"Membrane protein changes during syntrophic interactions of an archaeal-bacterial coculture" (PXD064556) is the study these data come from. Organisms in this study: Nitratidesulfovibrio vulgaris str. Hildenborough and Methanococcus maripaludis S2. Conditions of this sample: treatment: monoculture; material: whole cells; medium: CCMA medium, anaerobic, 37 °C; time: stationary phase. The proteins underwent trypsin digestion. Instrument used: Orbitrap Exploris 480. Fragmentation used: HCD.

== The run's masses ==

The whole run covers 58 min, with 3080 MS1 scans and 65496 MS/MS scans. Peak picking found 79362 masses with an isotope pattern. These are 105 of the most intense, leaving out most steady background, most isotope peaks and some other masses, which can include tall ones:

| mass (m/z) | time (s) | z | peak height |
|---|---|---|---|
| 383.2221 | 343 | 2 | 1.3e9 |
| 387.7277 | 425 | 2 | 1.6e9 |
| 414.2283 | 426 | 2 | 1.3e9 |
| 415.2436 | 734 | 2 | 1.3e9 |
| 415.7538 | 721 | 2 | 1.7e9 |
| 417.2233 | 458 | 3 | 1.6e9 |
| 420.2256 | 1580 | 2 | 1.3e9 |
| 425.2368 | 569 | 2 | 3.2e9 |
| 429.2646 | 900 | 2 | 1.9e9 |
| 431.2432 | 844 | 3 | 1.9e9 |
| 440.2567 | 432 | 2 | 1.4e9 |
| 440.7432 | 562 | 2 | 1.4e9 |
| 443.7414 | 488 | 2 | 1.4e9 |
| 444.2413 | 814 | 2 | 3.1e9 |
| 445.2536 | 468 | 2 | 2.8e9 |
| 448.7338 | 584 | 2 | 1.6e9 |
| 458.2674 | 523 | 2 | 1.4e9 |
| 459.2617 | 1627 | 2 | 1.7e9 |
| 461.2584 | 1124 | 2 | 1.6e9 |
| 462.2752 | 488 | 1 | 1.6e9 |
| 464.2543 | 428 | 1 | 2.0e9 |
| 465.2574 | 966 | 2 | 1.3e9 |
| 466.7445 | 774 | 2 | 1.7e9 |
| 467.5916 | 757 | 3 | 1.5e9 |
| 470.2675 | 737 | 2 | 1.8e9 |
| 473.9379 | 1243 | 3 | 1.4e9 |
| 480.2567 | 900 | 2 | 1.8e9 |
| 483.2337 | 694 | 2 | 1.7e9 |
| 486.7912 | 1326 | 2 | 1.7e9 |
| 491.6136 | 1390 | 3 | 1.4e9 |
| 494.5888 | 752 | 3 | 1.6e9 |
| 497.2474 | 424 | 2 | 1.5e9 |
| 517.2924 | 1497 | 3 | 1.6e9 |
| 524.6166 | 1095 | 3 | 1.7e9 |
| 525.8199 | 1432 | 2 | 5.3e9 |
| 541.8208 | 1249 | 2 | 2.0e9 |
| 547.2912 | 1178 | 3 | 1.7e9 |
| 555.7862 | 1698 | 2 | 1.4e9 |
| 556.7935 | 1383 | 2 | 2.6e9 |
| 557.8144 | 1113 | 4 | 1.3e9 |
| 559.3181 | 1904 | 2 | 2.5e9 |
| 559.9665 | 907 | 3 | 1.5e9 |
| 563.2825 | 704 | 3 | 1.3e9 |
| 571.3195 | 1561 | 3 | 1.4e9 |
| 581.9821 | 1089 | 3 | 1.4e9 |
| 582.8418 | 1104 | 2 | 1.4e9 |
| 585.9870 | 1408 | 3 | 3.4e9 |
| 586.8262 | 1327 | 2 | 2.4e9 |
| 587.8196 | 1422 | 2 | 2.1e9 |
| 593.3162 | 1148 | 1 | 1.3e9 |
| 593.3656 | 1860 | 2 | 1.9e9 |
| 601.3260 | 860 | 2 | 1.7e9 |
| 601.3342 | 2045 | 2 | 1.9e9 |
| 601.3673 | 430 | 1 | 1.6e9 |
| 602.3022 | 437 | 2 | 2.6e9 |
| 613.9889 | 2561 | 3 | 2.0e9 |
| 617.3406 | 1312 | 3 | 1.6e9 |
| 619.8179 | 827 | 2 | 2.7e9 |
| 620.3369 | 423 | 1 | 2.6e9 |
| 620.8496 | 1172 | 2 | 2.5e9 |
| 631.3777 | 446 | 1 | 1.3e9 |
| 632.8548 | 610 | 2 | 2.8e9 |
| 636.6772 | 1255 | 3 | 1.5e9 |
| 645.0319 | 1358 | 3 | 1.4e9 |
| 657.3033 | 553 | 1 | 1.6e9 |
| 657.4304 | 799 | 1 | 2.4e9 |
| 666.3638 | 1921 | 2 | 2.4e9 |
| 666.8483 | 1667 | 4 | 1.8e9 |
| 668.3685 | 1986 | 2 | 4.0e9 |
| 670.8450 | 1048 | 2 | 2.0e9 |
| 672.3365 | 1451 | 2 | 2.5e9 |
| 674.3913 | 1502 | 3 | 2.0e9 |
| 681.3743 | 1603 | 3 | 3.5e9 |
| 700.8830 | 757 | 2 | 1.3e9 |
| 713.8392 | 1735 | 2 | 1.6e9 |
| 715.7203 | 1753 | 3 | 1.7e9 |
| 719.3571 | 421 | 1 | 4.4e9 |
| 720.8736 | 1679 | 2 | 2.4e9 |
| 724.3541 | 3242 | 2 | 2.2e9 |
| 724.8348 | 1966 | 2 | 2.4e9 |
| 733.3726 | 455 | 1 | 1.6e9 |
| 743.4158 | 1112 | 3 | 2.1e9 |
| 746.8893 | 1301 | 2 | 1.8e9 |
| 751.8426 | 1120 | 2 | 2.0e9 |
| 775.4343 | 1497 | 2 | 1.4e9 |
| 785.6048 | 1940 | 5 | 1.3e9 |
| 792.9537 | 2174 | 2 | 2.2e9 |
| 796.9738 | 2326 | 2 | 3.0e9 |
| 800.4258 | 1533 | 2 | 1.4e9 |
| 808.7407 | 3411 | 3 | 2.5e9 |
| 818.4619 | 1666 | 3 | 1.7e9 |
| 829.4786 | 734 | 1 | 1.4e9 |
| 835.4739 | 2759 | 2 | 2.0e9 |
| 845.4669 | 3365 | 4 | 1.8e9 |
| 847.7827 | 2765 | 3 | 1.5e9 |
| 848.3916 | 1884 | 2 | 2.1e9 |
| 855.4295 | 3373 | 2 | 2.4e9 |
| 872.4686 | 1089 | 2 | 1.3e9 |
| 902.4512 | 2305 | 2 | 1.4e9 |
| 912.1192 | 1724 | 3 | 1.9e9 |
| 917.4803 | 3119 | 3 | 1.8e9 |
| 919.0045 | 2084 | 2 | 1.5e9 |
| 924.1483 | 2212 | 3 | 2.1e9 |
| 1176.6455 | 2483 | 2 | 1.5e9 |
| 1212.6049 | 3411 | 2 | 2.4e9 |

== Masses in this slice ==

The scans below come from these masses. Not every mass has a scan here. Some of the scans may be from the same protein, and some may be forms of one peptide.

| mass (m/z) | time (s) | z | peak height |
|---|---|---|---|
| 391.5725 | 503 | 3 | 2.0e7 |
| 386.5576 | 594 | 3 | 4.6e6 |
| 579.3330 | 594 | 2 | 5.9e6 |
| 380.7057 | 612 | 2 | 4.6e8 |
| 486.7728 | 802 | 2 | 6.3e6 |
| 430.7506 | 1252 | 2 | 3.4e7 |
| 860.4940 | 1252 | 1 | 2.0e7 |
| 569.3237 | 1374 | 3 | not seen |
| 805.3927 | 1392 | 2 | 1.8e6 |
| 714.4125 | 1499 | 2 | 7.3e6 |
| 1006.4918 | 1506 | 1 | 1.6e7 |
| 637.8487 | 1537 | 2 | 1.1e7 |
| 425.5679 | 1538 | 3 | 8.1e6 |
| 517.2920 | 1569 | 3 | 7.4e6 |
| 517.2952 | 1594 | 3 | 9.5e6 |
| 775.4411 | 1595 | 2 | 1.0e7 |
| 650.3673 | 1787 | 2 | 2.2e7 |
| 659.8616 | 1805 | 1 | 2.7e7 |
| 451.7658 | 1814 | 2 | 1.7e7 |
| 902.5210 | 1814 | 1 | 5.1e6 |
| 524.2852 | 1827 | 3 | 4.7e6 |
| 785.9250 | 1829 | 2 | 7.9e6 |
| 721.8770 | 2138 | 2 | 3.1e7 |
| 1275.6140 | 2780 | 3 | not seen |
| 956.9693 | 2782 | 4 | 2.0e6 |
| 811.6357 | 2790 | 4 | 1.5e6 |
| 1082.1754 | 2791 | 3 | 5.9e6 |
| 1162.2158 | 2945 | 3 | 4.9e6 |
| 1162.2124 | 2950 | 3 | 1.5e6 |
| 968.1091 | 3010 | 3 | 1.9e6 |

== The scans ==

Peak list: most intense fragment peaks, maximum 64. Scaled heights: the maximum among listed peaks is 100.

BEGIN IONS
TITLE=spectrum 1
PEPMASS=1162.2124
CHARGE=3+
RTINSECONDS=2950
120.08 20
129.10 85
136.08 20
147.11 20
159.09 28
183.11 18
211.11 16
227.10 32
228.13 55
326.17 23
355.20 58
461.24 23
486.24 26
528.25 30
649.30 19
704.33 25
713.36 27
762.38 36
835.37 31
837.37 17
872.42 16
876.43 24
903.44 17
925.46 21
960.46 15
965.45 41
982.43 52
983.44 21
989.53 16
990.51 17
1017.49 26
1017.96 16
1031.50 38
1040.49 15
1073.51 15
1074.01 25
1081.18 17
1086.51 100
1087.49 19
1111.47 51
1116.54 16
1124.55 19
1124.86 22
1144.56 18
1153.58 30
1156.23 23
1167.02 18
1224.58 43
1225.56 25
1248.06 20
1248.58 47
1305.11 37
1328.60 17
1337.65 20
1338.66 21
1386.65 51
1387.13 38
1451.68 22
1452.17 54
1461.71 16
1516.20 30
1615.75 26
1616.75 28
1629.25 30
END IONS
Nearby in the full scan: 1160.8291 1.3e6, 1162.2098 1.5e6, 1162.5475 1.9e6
ID: INPEKMYLYTADDWKYDLLEFMNENAEK picked at isotope +1 [almost certain]
Protein: Leucine--tRNA ligase (leuS, Q6LZD2)
Labelled peaks: {"147.11": "y1", "461.24": "y4", "704.33": "y6", "835.37": "y7", "982.43": "y8", "1111.47": "y9", "1224.58": "y10", "1337.65": "y11", "1615.75": "y13", "872.42": "y14++", "965.45": "y15++", "1248.06": "y20++", "1451.68": "y23++", "228.13": "b2", "713.36": "b6", "876.43": "b7", "989.53": "b8", "1074.01": "b17++", "129.10": "y1-H2O", "211.11": "b2-NH3", "1156.23": "prec-NH3+++", "355.20": "int(PEK)", "486.24": "int(PEKM)", "649.30": "int(PEKMY)", "120.08": "immonium F", "136.08": "immonium Y", "159.09": "immonium W", "1338.66": "y11 iso1", "1616.75": "y13 iso1"}

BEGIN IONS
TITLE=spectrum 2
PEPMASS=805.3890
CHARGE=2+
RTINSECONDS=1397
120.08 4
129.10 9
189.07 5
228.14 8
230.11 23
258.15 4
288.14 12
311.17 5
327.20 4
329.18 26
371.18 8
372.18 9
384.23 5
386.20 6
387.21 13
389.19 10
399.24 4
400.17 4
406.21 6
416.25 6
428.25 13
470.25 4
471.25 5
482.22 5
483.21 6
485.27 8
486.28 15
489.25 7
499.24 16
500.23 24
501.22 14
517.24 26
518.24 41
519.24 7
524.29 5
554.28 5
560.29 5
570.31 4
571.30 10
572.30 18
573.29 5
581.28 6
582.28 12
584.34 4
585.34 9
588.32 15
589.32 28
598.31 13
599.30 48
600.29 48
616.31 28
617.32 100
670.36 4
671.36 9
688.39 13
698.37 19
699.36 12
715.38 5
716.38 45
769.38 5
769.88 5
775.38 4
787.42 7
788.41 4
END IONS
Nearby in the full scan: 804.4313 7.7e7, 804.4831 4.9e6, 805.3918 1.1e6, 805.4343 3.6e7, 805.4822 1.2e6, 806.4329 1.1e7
ID: no peptide assigned

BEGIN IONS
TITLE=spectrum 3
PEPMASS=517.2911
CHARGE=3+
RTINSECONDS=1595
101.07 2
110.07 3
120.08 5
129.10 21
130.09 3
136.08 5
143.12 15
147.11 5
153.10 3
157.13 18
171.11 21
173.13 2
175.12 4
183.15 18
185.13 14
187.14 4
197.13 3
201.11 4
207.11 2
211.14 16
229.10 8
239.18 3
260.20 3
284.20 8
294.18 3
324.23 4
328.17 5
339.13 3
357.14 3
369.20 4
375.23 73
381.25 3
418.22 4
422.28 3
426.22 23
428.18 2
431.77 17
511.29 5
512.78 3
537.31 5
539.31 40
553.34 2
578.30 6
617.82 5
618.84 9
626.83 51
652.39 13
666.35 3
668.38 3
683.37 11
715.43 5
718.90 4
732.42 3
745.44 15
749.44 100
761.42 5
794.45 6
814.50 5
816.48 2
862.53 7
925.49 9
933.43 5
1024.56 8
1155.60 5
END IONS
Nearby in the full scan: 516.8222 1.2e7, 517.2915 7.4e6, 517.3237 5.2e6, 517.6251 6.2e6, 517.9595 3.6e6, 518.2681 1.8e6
ID: ALIPMVMKEDKFK [almost certain]
Protein: Leucine--tRNA ligase (leuS, Q6LZD2)
Labelled peaks: {"147.11": "y1", "294.18": "y2", "422.28": "y3", "537.31": "y4", "666.35": "y5", "794.45": "y6", "925.49": "y7", "1024.56": "y8", "512.78": "y8++", "1155.60": "y9", "578.30": "y9++", "626.83": "y10++", "418.22": "y10+++", "683.37": "y11++", "185.13": "b2", "129.10": "y1-H2O", "130.09": "y1-NH3", "617.82": "y10-H2O++", "157.13": "a2", "511.29": "prec-H2O+++", "324.23": "int(LIP)", "328.17": "int(PMV)", "120.08": "immonium F"}
Probably mixed in: GILPIIGGHR [z=2] - b2 171.11, y1 175.12, b3 284.20, y3 369.20, b4 381.25, y4 426.22, y5 539.31, y6 652.39, y7 749.44, y8 862.53

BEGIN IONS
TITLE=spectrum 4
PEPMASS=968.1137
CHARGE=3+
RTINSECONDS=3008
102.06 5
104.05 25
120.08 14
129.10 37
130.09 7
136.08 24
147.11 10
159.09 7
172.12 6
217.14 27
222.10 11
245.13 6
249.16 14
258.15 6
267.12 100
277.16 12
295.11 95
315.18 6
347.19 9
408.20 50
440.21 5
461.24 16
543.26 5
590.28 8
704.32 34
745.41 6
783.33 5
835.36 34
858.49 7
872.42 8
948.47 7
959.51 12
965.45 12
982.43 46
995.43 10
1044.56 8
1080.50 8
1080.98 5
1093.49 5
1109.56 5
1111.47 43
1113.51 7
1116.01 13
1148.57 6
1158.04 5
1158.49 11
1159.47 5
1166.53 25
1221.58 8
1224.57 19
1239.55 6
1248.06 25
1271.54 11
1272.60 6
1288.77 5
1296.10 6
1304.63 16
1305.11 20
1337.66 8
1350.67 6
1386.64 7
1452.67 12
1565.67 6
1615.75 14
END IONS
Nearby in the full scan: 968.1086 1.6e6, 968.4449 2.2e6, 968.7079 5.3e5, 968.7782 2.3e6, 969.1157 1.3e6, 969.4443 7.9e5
ID: MYLYTADDWKYDLLEFMNENAEK [highly likely]
Protein: Leucine--tRNA ligase (leuS, Q6LZD2)
Labelled peaks: {"147.11": "y1", "347.19": "y3", "461.24": "y4", "590.28": "y5", "704.32": "y6", "835.36": "y7", "982.43": "y8", "1111.47": "y9", "1224.57": "y10", "1337.66": "y11", "1452.67": "y12", "1615.75": "y13", "872.42": "y14++", "965.45": "y15++", "1080.50": "y17++", "1116.01": "y18++", "1166.53": "y19++", "1248.06": "y20++", "295.11": "b2", "408.20": "b3", "1159.47": "b9", "1565.67": "b12", "783.33": "b12++", "129.10": "y1-H2O", "130.09": "y1-NH3", "258.15": "y2-H2O", "1239.55": "y20-NH3++", "1296.10": "y21-NH3++", "267.12": "a2", "249.16": "int(YL-CO)", "277.16": "int(YL)", "315.18": "int(WK)", "102.06": "immonium E", "104.05": "immonium M", "120.08": "immonium F", "136.08": "immonium Y", "159.09": "immonium W"}

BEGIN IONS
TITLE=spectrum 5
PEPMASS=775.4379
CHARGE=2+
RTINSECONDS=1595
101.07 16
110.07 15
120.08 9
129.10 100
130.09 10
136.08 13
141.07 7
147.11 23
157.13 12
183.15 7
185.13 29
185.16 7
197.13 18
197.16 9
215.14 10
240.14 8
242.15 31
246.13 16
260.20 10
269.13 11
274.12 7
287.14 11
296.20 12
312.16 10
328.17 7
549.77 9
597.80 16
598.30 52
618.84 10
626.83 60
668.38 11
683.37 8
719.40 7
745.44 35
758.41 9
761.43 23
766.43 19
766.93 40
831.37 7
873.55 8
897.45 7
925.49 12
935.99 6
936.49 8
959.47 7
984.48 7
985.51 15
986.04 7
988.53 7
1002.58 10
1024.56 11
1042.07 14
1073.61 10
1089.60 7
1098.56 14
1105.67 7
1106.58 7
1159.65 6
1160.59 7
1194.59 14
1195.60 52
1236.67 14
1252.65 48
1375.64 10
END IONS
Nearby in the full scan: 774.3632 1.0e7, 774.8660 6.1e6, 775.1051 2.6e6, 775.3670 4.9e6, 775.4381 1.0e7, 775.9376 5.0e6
The same neutral mass as scan 3, in a different charge state and at about the same time. Shared peaks include scan 3's b2, y1, y7, y8, y10++ and y11++.
ID: ALIPMVMKEDKFK [highly likely]
Protein: Leucine--tRNA ligase (leuS, Q6LZD2)
Labelled peaks: {"147.11": "y1", "925.49": "y7", "1024.56": "y8", "1252.65": "y10", "626.83": "y10++", "683.37": "y11++", "185.13": "b2", "129.10": "y1-H2O", "130.09": "y1-NH3", "157.13": "a2", "766.43": "prec-H2O++", "120.08": "immonium F"}

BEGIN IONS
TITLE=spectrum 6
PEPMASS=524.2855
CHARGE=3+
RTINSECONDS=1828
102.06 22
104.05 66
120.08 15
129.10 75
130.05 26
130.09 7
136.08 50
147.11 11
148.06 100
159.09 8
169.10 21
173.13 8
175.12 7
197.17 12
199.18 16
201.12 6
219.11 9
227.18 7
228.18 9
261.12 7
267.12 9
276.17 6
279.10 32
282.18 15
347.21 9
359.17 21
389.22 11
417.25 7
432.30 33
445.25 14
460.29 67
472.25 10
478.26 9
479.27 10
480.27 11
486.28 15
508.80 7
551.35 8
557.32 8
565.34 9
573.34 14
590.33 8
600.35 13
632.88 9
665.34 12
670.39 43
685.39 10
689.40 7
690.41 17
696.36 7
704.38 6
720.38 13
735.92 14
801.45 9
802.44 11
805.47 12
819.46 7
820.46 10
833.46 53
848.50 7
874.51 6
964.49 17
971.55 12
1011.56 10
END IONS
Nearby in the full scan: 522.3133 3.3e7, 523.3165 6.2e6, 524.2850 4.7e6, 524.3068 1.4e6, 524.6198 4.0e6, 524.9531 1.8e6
ID: KFAIPYKPAIYME [almost certain]
Protein: Leucine--tRNA ligase (leuS, Q6LZD2)
Labelled peaks: {"148.06": "y1", "279.10": "y2", "276.17": "b2", "347.21": "b3", "460.29": "b4", "848.50": "b7", "508.80": "b9++", "565.34": "b10++", "130.05": "y1-H2O", "432.30": "a4", "282.18": "int(AIP)", "445.25": "int(AIPY)", "670.39": "int(PYKPAI)", "102.06": "immonium E", "104.05": "immonium M", "120.08": "immonium F", "136.08": "immonium Y"}
Probably mixed in: RSDIKPDLSIWLK [z=3] - y1 147.11, b3 359.17, b4 472.25, b5 600.35, y7 874.51, y8 971.55

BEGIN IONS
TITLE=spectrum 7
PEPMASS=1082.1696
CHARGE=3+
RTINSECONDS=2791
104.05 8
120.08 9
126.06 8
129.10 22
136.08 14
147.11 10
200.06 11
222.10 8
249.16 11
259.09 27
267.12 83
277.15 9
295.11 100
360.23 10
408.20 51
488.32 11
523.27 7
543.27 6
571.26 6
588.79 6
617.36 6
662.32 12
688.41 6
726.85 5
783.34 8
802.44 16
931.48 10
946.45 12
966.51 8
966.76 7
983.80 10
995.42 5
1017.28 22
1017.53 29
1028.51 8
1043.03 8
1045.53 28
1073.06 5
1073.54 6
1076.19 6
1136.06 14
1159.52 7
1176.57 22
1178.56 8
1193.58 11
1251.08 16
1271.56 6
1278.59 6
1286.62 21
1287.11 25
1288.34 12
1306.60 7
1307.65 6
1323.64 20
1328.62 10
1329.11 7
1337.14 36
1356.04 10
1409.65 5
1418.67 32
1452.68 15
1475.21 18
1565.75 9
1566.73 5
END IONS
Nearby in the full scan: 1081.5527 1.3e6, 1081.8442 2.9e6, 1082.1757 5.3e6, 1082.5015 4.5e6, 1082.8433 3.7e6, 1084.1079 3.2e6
ID: MYLYTADDWKYDLLEFMNENAEKNVK picked at isotope +1 [highly likely]
Protein: Leucine--tRNA ligase (leuS, Q6LZD2)
Labelled peaks: {"147.11": "y1", "488.32": "y4", "617.36": "y5", "688.41": "y6", "802.44": "y7", "931.48": "y8", "1045.53": "y9", "523.27": "y9++", "1176.57": "y10", "588.79": "y10++", "1323.64": "y11", "662.32": "y11++", "1452.68": "y12", "726.85": "y12++", "1565.75": "y13", "1043.03": "y17++", "1136.06": "y18++", "1193.58": "y19++", "1251.08": "y20++", "1286.62": "y21++", "1337.14": "y22++", "1418.67": "y23++", "1475.21": "y24++", "983.80": "y24+++", "295.11": "b2", "408.20": "b3", "571.26": "b4", "783.34": "b12++", "129.10": "y1-H2O", "1028.51": "y9-NH3", "1306.60": "y11-NH3", "1328.62": "y22-NH3++", "1409.65": "y23-H2O++", "267.12": "a2", "543.27": "a4", "249.16": "int(YL-CO)", "277.15": "int(YL)", "104.05": "immonium M", "120.08": "immonium F", "136.08": "immonium Y"}

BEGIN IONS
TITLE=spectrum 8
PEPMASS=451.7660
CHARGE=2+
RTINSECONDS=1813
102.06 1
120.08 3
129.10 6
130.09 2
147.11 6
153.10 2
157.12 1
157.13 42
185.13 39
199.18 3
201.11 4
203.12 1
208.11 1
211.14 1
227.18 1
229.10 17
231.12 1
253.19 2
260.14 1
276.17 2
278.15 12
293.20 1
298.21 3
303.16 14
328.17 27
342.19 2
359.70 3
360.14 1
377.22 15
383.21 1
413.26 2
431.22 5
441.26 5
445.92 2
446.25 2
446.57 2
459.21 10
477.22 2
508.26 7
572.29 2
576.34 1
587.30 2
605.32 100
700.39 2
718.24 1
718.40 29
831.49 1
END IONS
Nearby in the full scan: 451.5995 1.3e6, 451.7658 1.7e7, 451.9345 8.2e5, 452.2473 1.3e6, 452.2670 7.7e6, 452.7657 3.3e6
Against scan 3, the neutral mass is about 647.33 Da lighter. The peaks in common include that scan's b2 and y1. Shifted by that mass, divided by the ion's charge: scan 3's y7 to 278.15 (y2 here), y8 to 377.22 (y3 here), y9 to 508.26 (y4 here), y10++ to 303.16 (y5++ here), y11++ to 359.70 (y6++ here).
ID: ALIPMVMK [almost certain]
Protein: Leucine--tRNA ligase (leuS, Q6LZD2)
Labelled peaks: {"147.11": "y1", "278.15": "y2", "377.22": "y3", "508.26": "y4", "605.32": "y5", "303.16": "y5++", "718.40": "y6", "359.70": "y6++", "831.49": "y7", "185.13": "b2", "298.21": "b3", "129.10": "y1-H2O", "130.09": "y1-NH3", "260.14": "y2-H2O", "157.13": "a2", "199.18": "int(LI-CO)", "201.11": "int(PM-CO)", "203.12": "int(MV-CO)", "211.14": "int(IP)", "227.18": "int(LI)", "229.10": "int(PM)", "231.12": "int(MV)", "328.17": "int(PMV)", "342.19": "int(IPM)", "441.26": "int(IPMV)", "459.21": "int(PMVM)"}

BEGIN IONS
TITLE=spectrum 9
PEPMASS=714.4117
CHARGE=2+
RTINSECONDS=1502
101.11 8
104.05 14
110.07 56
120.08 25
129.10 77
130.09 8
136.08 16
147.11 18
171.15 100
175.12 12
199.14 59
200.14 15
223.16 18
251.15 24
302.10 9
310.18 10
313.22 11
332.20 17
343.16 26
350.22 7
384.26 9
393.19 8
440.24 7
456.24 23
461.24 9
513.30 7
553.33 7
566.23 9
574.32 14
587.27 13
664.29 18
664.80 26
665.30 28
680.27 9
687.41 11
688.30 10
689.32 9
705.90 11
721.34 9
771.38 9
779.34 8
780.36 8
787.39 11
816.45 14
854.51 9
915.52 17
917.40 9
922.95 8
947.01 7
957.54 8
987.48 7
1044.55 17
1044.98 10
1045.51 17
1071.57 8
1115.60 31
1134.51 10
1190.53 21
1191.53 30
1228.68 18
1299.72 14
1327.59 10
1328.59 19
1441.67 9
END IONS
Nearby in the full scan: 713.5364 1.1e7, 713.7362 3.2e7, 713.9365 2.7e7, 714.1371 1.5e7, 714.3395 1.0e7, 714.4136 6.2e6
ID: KAIAEVEILENAK [almost certain]
Protein: Leucine--tRNA ligase (leuS, Q6LZD2)
Labelled peaks: {"147.11": "y1", "332.20": "y3", "461.24": "y4", "574.32": "y5", "687.41": "y6", "816.45": "y7", "915.52": "y8", "1044.55": "y9", "1115.60": "y10", "1228.68": "y11", "1299.72": "y12", "200.14": "b2", "313.22": "b3", "384.26": "b4", "513.30": "b5", "854.51": "b8", "129.10": "y1-H2O", "130.09": "y1-NH3", "101.11": "a1", "705.90": "prec-NH3++"}
Probably mixed in: VVVNGNADHAPGNTMDEGFVVIHGSSGDVTGHSMR [z=5] - y1 175.12, b2 199.14, y3 393.19, y5 587.27, y7 787.39, y12 1190.53, y13 1327.59

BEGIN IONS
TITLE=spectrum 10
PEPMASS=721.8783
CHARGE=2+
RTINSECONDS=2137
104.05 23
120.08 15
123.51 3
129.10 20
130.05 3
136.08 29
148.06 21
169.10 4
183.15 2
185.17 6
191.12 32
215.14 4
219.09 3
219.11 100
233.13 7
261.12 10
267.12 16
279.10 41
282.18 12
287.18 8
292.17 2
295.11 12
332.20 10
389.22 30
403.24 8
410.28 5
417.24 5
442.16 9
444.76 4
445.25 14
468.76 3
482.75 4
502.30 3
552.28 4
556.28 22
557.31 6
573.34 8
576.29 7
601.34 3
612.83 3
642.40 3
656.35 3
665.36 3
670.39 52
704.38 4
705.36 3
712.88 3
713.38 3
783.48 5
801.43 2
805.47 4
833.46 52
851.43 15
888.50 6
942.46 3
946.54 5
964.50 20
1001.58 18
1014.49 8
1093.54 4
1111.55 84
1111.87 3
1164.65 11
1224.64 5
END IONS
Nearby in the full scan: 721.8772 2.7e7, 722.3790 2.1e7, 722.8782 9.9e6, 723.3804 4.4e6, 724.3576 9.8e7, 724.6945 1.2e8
Against scan 6, this peptide measures about 128.09 Da lighter. Recurring here: scan 6's y1 and y2. Moved by the same mass, divided by the ion's charge: scan 6's b3 to 219.11 (b2 here), b4 to 332.20 (b3 here), b9++ to 444.76 (b8++ here).
ID: FAIPYKPAIYME [almost certain]
Protein: Leucine--tRNA ligase (leuS, Q6LZD2)
Labelled peaks: {"148.06": "y1", "279.10": "y2", "442.16": "y3", "851.43": "y7", "1014.49": "y8", "1111.55": "y9", "556.28": "y9++", "1224.64": "y10", "612.83": "y10++", "219.11": "b2", "332.20": "b3", "888.50": "b8", "444.76": "b8++", "1001.58": "b9", "1164.65": "b10", "130.05": "y1-H2O", "1093.54": "y9-H2O", "191.12": "a2", "712.88": "prec-H2O++", "169.10": "int(PA)", "233.13": "int(PY-CO)", "261.12": "int(PY)", "267.12": "int(YM-CO)", "282.18": "int(AIP)", "292.17": "int(YK)", "295.11": "int(YM)", "389.22": "int(PYK)", "410.28": "int(KPAI)", "445.25": "int(AIPY)", "502.30": "int(IPYK)", "557.31": "int(PYKPA)", "576.29": "int(PAIYM)", "670.39": "int(PYKPAI)", "104.05": "immonium M", "120.08": "immonium F", "136.08": "immonium Y", "713.38": "prec-H2O++ iso1"}

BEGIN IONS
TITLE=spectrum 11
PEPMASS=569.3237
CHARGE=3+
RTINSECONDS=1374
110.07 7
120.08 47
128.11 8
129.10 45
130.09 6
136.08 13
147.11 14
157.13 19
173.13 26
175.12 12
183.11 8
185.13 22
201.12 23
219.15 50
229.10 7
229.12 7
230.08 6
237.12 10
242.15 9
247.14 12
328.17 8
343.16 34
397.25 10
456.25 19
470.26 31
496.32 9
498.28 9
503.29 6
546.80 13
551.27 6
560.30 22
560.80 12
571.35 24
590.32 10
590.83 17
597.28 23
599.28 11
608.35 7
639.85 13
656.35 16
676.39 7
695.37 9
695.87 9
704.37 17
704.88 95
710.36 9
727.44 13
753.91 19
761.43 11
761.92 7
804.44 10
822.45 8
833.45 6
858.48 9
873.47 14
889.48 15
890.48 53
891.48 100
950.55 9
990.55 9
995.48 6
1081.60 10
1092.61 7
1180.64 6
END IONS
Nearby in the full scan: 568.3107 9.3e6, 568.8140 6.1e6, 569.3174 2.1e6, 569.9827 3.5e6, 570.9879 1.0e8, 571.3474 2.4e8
Compared with scan 5, this peptide measures about 156.09 Da heavier. The peaks in common include scan 5's b2. Moved by the same mass, divided by the ion's charge: scan 5's y7 to 1081.60 (y8 here), y8 to 1180.64 (y9 here), y10++ to 704.88 (y11++ here), y11++ to 761.43 (y12++ here).
ID: ALIPMVMKEDKFKR [almost certain]
Protein: Leucine--tRNA ligase (leuS, Q6LZD2)
Labelled peaks: {"175.12": "y1", "822.45": "y6", "950.55": "y7", "1081.60": "y8", "1180.64": "y9", "590.83": "y9++", "656.35": "y10++", "704.88": "y11++", "470.26": "y11+++", "761.43": "y12++", "185.13": "b2", "676.39": "y5-NH3", "804.44": "y6-H2O", "695.87": "y11-H2O++", "498.28": "b9-H2O++", "157.13": "a2", "328.17": "int(PMV)", "120.08": "immonium F"}

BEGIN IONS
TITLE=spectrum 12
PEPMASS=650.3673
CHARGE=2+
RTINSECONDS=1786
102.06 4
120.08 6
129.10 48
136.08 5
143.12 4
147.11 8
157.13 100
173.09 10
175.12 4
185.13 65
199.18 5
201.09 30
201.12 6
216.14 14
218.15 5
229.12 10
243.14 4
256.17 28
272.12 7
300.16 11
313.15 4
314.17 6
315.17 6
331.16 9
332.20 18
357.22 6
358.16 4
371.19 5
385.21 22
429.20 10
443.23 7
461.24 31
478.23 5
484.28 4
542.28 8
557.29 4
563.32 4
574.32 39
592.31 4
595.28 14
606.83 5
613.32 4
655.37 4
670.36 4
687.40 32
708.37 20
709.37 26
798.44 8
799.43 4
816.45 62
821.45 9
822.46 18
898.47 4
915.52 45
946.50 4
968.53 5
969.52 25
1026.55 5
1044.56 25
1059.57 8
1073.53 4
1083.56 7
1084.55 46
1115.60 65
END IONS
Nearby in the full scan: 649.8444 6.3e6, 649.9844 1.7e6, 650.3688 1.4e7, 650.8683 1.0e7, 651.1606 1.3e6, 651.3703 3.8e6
Against scan 9, this peptide measures about 128.09 Da lighter. Recurring here: scan 9's y3, y4, y5, y6, y7, y8, y9 and y10. Shifted by that mass: scan 9's b4 to 256.17 (b3 here), b5 to 385.21 (b4 here).
ID: AIAEVEILENAK [almost certain]
Protein: Leucine--tRNA ligase (leuS, Q6LZD2)
Labelled peaks: {"147.11": "y1", "218.15": "y2", "332.20": "y3", "461.24": "y4", "574.32": "y5", "687.40": "y6", "816.45": "y7", "915.52": "y8", "1044.56": "y9", "1115.60": "y10", "185.13": "b2", "256.17": "b3", "385.21": "b4", "484.28": "b5", "613.32": "b6", "968.53": "b9", "129.10": "y1-H2O", "201.12": "y2-NH3", "315.17": "y3-NH3", "443.23": "y4-H2O", "557.29": "y5-NH3", "798.44": "y7-H2O", "1026.55": "y9-H2O", "157.13": "a2", "357.22": "a4", "173.09": "int(AE-CO)", "201.09": "int(AE)", "229.12": "int(EV)", "243.14": "int(EI)", "300.16": "int(AEV)", "314.17": "int(IAE)", "358.16": "int(EVE)", "429.20": "int(AEVE)", "102.06": "immonium E"}
Probably mixed in: SKDFILSFGER [z=2] - y1 175.12, b2 216.14, b3 331.16, b4 478.23, y5 595.28, y6 708.37, y7 821.45, y9 1083.56

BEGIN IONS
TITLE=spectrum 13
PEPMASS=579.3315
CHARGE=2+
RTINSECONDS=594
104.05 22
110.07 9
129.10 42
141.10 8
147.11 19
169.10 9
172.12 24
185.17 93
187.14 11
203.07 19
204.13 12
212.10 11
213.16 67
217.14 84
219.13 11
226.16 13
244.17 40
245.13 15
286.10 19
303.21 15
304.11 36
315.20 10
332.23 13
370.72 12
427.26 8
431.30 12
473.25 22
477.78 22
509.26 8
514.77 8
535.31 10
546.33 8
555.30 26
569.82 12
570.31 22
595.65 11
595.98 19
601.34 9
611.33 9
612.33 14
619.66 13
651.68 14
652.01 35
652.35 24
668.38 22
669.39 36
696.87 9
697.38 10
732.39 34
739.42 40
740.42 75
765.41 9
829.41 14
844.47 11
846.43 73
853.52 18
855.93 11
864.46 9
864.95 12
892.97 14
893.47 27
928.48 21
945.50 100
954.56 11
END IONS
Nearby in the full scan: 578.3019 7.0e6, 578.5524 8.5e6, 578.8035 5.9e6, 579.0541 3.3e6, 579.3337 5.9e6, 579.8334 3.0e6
ID: VIVNGEDVKGK [almost certain]
Protein: Leucine--tRNA ligase (leuS, Q6LZD2)
Labelled peaks: {"147.11": "y1", "204.13": "y2", "332.23": "y3", "431.30": "y4", "546.33": "y5", "732.39": "y7", "846.43": "y8", "945.50": "y9", "473.25": "y9++", "213.16": "b2", "612.33": "b6", "129.10": "y1-H2O", "315.20": "y3-NH3", "829.41": "y8-NH3", "928.48": "y9-NH3", "185.17": "a2"}

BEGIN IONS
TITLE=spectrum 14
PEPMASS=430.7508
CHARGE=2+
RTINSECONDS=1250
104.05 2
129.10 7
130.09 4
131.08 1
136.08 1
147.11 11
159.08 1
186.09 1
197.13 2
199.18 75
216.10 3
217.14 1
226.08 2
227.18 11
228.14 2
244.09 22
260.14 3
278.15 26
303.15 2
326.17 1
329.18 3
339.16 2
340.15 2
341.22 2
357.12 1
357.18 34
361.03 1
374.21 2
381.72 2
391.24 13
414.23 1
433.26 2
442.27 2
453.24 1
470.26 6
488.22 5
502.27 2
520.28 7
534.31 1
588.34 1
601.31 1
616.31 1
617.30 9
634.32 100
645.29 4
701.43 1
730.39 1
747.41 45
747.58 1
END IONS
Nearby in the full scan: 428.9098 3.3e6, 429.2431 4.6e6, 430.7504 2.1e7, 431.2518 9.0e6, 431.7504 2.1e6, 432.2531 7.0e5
ID: LINEIMK [almost certain]
Protein: Leucine--tRNA ligase (leuS, Q6LZD2)
Labelled peaks: {"147.11": "y1", "278.15": "y2", "391.24": "y3", "520.28": "y4", "634.32": "y5", "747.41": "y6", "374.21": "y6++", "227.18": "b2", "341.22": "b3", "470.26": "b4", "129.10": "y1-H2O", "130.09": "y1-NH3", "260.14": "y2-H2O", "502.27": "y4-H2O", "616.31": "y5-H2O", "617.30": "y5-NH3", "730.39": "y6-NH3", "453.24": "b4-NH3", "199.18": "a2", "442.27": "a4", "216.10": "int(NE-CO)", "226.08": "int(NE-H2O)", "228.14": "int(IN)", "244.09": "int(NE)", "339.16": "int(INE-H2O)", "357.18": "int(INE)", "488.22": "int(NEIM)", "104.05": "immonium M"}

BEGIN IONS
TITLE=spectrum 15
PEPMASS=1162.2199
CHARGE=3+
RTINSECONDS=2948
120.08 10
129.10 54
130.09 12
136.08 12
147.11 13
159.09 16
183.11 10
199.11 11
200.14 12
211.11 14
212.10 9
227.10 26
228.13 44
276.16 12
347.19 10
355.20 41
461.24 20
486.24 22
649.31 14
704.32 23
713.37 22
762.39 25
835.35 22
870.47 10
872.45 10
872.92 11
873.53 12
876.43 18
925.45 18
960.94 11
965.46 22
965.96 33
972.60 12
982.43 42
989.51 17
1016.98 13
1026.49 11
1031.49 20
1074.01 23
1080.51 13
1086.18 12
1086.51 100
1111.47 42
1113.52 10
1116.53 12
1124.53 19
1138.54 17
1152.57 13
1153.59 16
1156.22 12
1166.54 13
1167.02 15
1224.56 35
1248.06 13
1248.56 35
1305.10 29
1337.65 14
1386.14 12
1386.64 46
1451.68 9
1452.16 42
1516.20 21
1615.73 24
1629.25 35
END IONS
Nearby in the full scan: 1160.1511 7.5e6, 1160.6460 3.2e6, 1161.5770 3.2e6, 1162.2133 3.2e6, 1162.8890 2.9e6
ID: INPEKMYLYTADDWKYDLLEFMNENAEK picked at isotope +1 [almost certain]
Protein: Leucine--tRNA ligase (leuS, Q6LZD2)
Labelled peaks: {"147.11": "y1", "276.16": "y2", "347.19": "y3", "461.24": "y4", "704.32": "y6", "982.43": "y8", "1111.47": "y9", "1224.56": "y10", "1337.65": "y11", "1615.73": "y13", "965.46": "y15++", "1166.54": "y19++", "1248.06": "y20++", "1386.14": "y22++", "228.13": "b2", "713.37": "b6", "876.43": "b7", "989.51": "b8", "1152.57": "b9", "1074.01": "b17++", "129.10": "y1-H2O", "130.09": "y1-NH3", "211.11": "b2-NH3", "200.14": "a2", "1156.22": "prec-NH3+++", "199.11": "int(PE-CO)", "212.10": "int(NP)", "227.10": "int(PE)", "355.20": "int(PEK)", "486.24": "int(PEKM)", "649.31": "int(PEKMY)", "762.39": "int(PEKMYL)", "120.08": "immonium F", "136.08": "immonium Y", "159.09": "immonium W", "965.96": "y15++ iso1", "1248.56": "y20++ iso1", "1386.64": "y22++ iso1"}

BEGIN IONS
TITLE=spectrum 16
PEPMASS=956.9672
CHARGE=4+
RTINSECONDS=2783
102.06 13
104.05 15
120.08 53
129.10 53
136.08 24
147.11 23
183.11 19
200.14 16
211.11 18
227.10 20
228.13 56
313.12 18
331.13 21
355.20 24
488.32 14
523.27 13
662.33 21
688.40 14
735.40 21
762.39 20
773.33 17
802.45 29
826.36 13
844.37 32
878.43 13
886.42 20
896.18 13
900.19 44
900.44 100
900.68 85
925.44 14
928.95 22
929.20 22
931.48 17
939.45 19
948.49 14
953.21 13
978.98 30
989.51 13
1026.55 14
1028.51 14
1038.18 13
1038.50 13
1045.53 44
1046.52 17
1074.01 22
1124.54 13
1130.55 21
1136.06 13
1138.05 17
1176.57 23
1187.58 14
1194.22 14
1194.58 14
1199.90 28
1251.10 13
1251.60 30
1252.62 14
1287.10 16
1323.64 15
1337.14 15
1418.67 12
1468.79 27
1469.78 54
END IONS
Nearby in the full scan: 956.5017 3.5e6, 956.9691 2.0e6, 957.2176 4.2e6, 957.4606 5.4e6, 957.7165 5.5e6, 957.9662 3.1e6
ID: INPEKMYLYTADDWKYDLLEFMNENAEKNVK [almost certain]
Protein: Leucine--tRNA ligase (leuS, Q6LZD2)
Labelled peaks: {"147.11": "y1", "488.32": "y4", "688.40": "y6", "802.45": "y7", "931.48": "y8", "1045.53": "y9", "523.27": "y9++", "1176.57": "y10", "1323.64": "y11", "662.33": "y11++", "978.98": "y16++", "1136.06": "y18++", "1251.10": "y20++", "1337.14": "y22++", "1418.67": "y23++", "1038.18": "y25+++", "1124.54": "y27+++", "1199.90": "y29+++", "900.19": "y29++++", "228.13": "b2", "989.51": "b8", "1074.01": "b17++", "1130.55": "b18++", "1251.60": "b20++", "129.10": "y1-H2O", "1028.51": "y9-NH3", "211.11": "b2-NH3", "200.14": "a2", "227.10": "int(PE)", "355.20": "int(PEK)", "762.39": "int(PEKMYL)", "102.06": "immonium E", "104.05": "immonium M", "120.08": "immonium F", "136.08": "immonium Y", "900.44": "y29++++ iso1", "900.68": "y29++++ iso2"}

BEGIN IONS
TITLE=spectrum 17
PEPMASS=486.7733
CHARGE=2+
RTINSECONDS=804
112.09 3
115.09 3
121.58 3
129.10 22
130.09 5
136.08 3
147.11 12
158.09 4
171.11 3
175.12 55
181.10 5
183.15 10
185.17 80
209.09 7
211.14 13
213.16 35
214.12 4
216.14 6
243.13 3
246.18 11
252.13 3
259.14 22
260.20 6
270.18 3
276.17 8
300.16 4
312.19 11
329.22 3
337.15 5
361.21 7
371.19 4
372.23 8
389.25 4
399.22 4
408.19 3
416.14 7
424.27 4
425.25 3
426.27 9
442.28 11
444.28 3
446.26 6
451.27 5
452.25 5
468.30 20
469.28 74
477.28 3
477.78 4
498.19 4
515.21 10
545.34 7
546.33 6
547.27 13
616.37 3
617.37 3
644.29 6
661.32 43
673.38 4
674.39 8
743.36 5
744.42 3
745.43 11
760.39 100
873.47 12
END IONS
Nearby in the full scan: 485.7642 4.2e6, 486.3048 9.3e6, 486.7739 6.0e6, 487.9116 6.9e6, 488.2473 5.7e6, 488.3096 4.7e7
Against scan 13, the neutral mass is about 185.12 Da lighter. Shared peaks include that scan's b2 and y1. Moved by the same mass: that scan's y4 to 246.18 (y2 here), y5 to 361.21 (y3 here), y7 to 547.27 (y5 here), y8 to 661.32 (y6 here), y9 to 760.39 (y7 here).
ID: VIVNGEDVK [almost certain]
Protein: Leucine--tRNA ligase (leuS, Q6LZD2)
Labelled peaks: {"147.11": "y1", "246.18": "y2", "361.21": "y3", "547.27": "y5", "661.32": "y6", "760.39": "y7", "873.47": "y8", "213.16": "b2", "426.27": "b4", "129.10": "y1-H2O", "130.09": "y1-NH3", "644.29": "y6-NH3", "743.36": "y7-NH3", "185.17": "a2", "214.12": "int(VN)", "416.14": "int(NGED)"}

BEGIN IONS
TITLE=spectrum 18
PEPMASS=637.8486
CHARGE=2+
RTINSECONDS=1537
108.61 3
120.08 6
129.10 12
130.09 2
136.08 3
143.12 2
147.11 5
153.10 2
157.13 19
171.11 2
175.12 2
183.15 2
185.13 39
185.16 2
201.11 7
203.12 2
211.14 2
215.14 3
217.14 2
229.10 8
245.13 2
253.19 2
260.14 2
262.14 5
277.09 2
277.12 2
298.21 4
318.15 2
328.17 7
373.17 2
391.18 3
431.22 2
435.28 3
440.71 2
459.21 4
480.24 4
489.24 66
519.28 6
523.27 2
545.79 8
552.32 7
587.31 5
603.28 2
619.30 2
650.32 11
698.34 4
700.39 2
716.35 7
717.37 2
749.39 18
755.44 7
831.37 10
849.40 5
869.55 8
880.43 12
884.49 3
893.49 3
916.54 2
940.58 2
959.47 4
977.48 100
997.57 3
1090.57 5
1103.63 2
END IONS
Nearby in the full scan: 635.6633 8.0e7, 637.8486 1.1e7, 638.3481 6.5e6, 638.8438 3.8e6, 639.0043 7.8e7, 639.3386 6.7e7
Compared with scan 3, this peptide measures about 275.17 Da lighter. Shared peaks include that scan's b2 and y1. Shifted by that mass: scan 3's y4 to 262.14 (y2 here), y5 to 391.18 (y3 here), y6 to 519.28 (y4 here), y7 to 650.32 (y5 here), y8 to 749.39 (y6 here).
ID: ALIPMVMKEDK [almost certain]
Protein: Leucine--tRNA ligase (leuS, Q6LZD2)
Labelled peaks: {"147.11": "y1", "262.14": "y2", "391.18": "y3", "519.28": "y4", "650.32": "y5", "749.39": "y6", "880.43": "y7", "440.71": "y7++", "977.48": "y8", "489.24": "y8++", "1090.57": "y9", "545.79": "y9++", "185.13": "b2", "298.21": "b3", "129.10": "y1-H2O", "130.09": "y1-NH3", "373.17": "y3-H2O", "959.47": "y8-H2O", "480.24": "y8-H2O++", "157.13": "a2", "183.15": "int(IP-CO)", "201.11": "int(PM-CO)", "211.14": "int(IP)", "229.10": "int(PM)", "260.14": "int(MK)", "328.17": "int(PMV)", "459.21": "int(PMVM)", "587.31": "int(PMVMK)", "716.35": "int(PMVMKE)"}

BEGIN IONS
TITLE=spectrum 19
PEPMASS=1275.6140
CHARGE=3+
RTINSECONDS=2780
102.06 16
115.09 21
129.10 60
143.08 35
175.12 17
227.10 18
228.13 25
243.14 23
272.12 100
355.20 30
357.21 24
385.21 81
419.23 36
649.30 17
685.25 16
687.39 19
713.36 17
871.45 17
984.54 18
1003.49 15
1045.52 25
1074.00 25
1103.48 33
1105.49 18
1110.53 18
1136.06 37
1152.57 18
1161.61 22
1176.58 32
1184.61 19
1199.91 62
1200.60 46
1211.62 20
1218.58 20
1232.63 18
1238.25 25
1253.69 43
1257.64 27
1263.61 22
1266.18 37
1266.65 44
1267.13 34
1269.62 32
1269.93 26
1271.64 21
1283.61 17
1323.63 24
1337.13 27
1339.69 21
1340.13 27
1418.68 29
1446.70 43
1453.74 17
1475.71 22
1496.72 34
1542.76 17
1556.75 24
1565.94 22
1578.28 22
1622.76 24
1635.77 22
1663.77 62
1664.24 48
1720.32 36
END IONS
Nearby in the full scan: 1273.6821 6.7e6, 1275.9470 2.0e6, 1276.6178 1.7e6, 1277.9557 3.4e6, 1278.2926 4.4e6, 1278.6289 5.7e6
The same neutral mass as scan 16, in a different charge state and at about the same time. Recurring here: that scan's b17++, y9, y10, y11, y18++, y22++, y23++ and y29+++.
ID: INPEKMYLYTADDWKYDLLEFMNENAEKNVK [highly likely]
Protein: Leucine--tRNA ligase (leuS, Q6LZD2)
Labelled peaks: {"1045.52": "y9", "1176.58": "y10", "1323.63": "y11", "1136.06": "y18++", "1337.13": "y22++", "1418.68": "y23++", "1556.75": "y25++", "1199.91": "y29+++", "228.13": "b2", "713.36": "b6", "1152.57": "b9", "1074.00": "b17++", "129.10": "y1-H2O", "1269.62": "prec-H2O+++", "1269.93": "prec-NH3+++", "102.06": "immonium E"}

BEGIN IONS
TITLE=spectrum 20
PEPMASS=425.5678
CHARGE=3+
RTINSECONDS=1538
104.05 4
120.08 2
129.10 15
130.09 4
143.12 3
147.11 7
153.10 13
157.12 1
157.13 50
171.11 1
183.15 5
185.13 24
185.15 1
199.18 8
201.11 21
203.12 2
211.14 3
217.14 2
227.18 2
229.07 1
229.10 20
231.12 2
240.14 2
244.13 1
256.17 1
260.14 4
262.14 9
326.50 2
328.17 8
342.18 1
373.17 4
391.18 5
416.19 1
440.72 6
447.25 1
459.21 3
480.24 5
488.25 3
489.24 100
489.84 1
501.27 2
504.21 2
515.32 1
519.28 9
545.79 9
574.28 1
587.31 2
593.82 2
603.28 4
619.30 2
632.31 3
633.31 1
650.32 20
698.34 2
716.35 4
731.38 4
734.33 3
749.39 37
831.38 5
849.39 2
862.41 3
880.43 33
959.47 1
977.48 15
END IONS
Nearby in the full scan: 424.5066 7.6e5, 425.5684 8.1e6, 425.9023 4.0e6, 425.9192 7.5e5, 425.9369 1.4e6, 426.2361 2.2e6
Same neutral mass as scan 18, at another charge and at about the same time. The peaks in common include scan 18's y4, y5, y6, y7, y7++, y8, y8++ and y9++.
ID: ALIPMVMKEDK [almost certain]
Protein: Leucine--tRNA ligase (leuS, Q6LZD2)
Labelled peaks: {"147.11": "y1", "262.14": "y2", "391.18": "y3", "519.28": "y4", "260.14": "y4++", "650.32": "y5", "749.39": "y6", "880.43": "y7", "440.72": "y7++", "977.48": "y8", "489.24": "y8++", "326.50": "y8+++", "545.79": "y9++", "185.13": "b2", "129.10": "y1-H2O", "130.09": "y1-NH3", "244.13": "y2-H2O", "373.17": "y3-H2O", "501.27": "y4-H2O", "632.31": "y5-H2O", "731.38": "y6-H2O", "862.41": "y7-H2O", "959.47": "y8-H2O", "480.24": "y8-H2O++", "593.82": "y10-NH3++", "157.13": "a2", "183.15": "int(IP-CO)", "199.18": "int(LI-CO)", "201.11": "int(PM-CO)", "203.12": "int(MV-CO)", "211.14": "int(IP)", "227.18": "int(LI)", "229.10": "int(PM)", "231.12": "int(MV)", "328.17": "int(PMV)", "342.18": "int(IPM)", "459.21": "int(PMVM)", "488.25": "int(VMKE)", "504.21": "int(MKED)", "587.31": "int(PMVMK)", "716.35": "int(PMVMKE)", "104.05": "immonium M"}

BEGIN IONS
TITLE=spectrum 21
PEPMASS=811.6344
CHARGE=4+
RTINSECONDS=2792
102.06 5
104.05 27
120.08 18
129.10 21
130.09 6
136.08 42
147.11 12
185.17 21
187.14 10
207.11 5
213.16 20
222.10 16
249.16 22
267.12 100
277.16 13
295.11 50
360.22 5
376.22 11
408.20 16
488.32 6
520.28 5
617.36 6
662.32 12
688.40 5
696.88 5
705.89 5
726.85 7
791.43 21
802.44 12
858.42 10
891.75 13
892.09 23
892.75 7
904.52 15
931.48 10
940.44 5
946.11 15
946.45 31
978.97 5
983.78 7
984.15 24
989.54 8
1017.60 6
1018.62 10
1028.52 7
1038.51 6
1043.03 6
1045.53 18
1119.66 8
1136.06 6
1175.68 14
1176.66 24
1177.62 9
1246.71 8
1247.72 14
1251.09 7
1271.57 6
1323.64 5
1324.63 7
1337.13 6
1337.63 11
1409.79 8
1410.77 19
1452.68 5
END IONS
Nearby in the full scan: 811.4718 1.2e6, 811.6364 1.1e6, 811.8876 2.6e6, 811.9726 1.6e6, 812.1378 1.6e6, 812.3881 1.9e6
Compared with scan 4, the neutral mass is about 341.19 Da heavier. Recurring here: that scan's b2, b3 and y1. Moved by the same mass: that scan's y4 to 802.44 (y7 here), y5 to 931.48 (y8 here), y6 to 1045.53 (y9 here), y8 to 1323.64 (y11 here), y9 to 1452.68 (y12 here).
ID: MYLYTADDWKYDLLEFMNENAEKNVK [almost certain]
Protein: Leucine--tRNA ligase (leuS, Q6LZD2)
Labelled peaks: {"147.11": "y1", "360.22": "y3", "488.32": "y4", "617.36": "y5", "688.40": "y6", "802.44": "y7", "931.48": "y8", "1045.53": "y9", "1323.64": "y11", "662.32": "y11++", "1452.68": "y12", "726.85": "y12++", "978.97": "y16++", "1043.03": "y17++", "1136.06": "y18++", "1251.09": "y20++", "1337.13": "y22++", "891.75": "y22+++", "946.11": "y23+++", "295.11": "b2", "408.20": "b3", "129.10": "y1-H2O", "130.09": "y1-NH3", "1028.52": "y9-NH3", "267.12": "a2", "249.16": "int(YL-CO)", "277.16": "int(YL)", "102.06": "immonium E", "104.05": "immonium M", "120.08": "immonium F", "136.08": "immonium Y", "892.09": "y22+++ iso1", "946.45": "y23+++ iso1", "1324.63": "y11 iso1", "1337.63": "y22++ iso1"}
Probably mixed in: IVYAGTLLGTIEMIK [z=2] - b2 213.16, b3 376.22, y4 520.28, y7 791.43, y8 904.52, y9 1017.60, y11 1175.68, y12 1246.71

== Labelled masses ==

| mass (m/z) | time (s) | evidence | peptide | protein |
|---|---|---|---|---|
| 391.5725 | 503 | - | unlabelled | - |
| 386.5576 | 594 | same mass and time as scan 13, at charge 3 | VIVNGEDVKGK | leuS |
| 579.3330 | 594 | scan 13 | VIVNGEDVKGK | leuS |
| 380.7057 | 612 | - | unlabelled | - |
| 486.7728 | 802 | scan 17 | VIVNGEDVK | leuS |
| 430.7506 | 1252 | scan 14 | LINEIMK | leuS |
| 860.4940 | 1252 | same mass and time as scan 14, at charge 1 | LINEIMK | leuS |
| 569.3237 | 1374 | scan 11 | ALIPMVMKEDKFKR | leuS |
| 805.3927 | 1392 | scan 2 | unlabelled | - |
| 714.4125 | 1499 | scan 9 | KAIAEVEILENAK | leuS |
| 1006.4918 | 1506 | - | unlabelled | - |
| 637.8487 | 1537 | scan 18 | ALIPMVMKEDK | leuS |
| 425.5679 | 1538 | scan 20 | ALIPMVMKEDK | leuS |
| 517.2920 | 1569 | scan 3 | ALIPMVMKEDKFK | leuS |
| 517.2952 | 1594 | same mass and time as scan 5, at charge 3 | ALIPMVMKEDKFK | leuS |
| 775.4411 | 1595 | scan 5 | ALIPMVMKEDKFK | leuS |
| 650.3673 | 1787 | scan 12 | AIAEVEILENAK | leuS |
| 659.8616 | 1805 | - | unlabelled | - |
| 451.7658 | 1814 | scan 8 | ALIPMVMK | leuS |
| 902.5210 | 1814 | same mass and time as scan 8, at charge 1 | ALIPMVMK | leuS |
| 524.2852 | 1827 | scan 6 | KFAIPYKPAIYME | leuS |
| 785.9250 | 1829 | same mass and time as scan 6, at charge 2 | KFAIPYKPAIYME | leuS |
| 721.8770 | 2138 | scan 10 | FAIPYKPAIYME | leuS |
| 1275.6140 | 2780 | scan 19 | INPEKMYLYTADDWKYDLLEFMNENAEKNVK | leuS |
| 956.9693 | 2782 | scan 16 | INPEKMYLYTADDWKYDLLEFMNENAEKNVK | leuS |
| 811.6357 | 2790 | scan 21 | MYLYTADDWKYDLLEFMNENAEKNVK | leuS |
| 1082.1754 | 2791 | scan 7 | MYLYTADDWKYDLLEFMNENAEKNVK picked at isotope +1 | leuS |
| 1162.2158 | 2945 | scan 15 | INPEKMYLYTADDWKYDLLEFMNENAEK picked at isotope +1 | leuS |
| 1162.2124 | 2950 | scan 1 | INPEKMYLYTADDWKYDLLEFMNENAEK picked at isotope +1 | leuS |
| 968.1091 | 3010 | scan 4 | MYLYTADDWKYDLLEFMNENAEK | leuS |

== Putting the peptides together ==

- Scans 1, 3, 4, 5, 6, 7, 8, 9, 10, 11, 12, 13, 14, 15, 16, 17, 18, 19, 20 and 21: 15 peptides of Leucine--tRNA ligase (leuS, Q6LZD2). These scans cover residues 845-889, 897-903, 908-920, 931-941 and 943-955 of its 955 residues.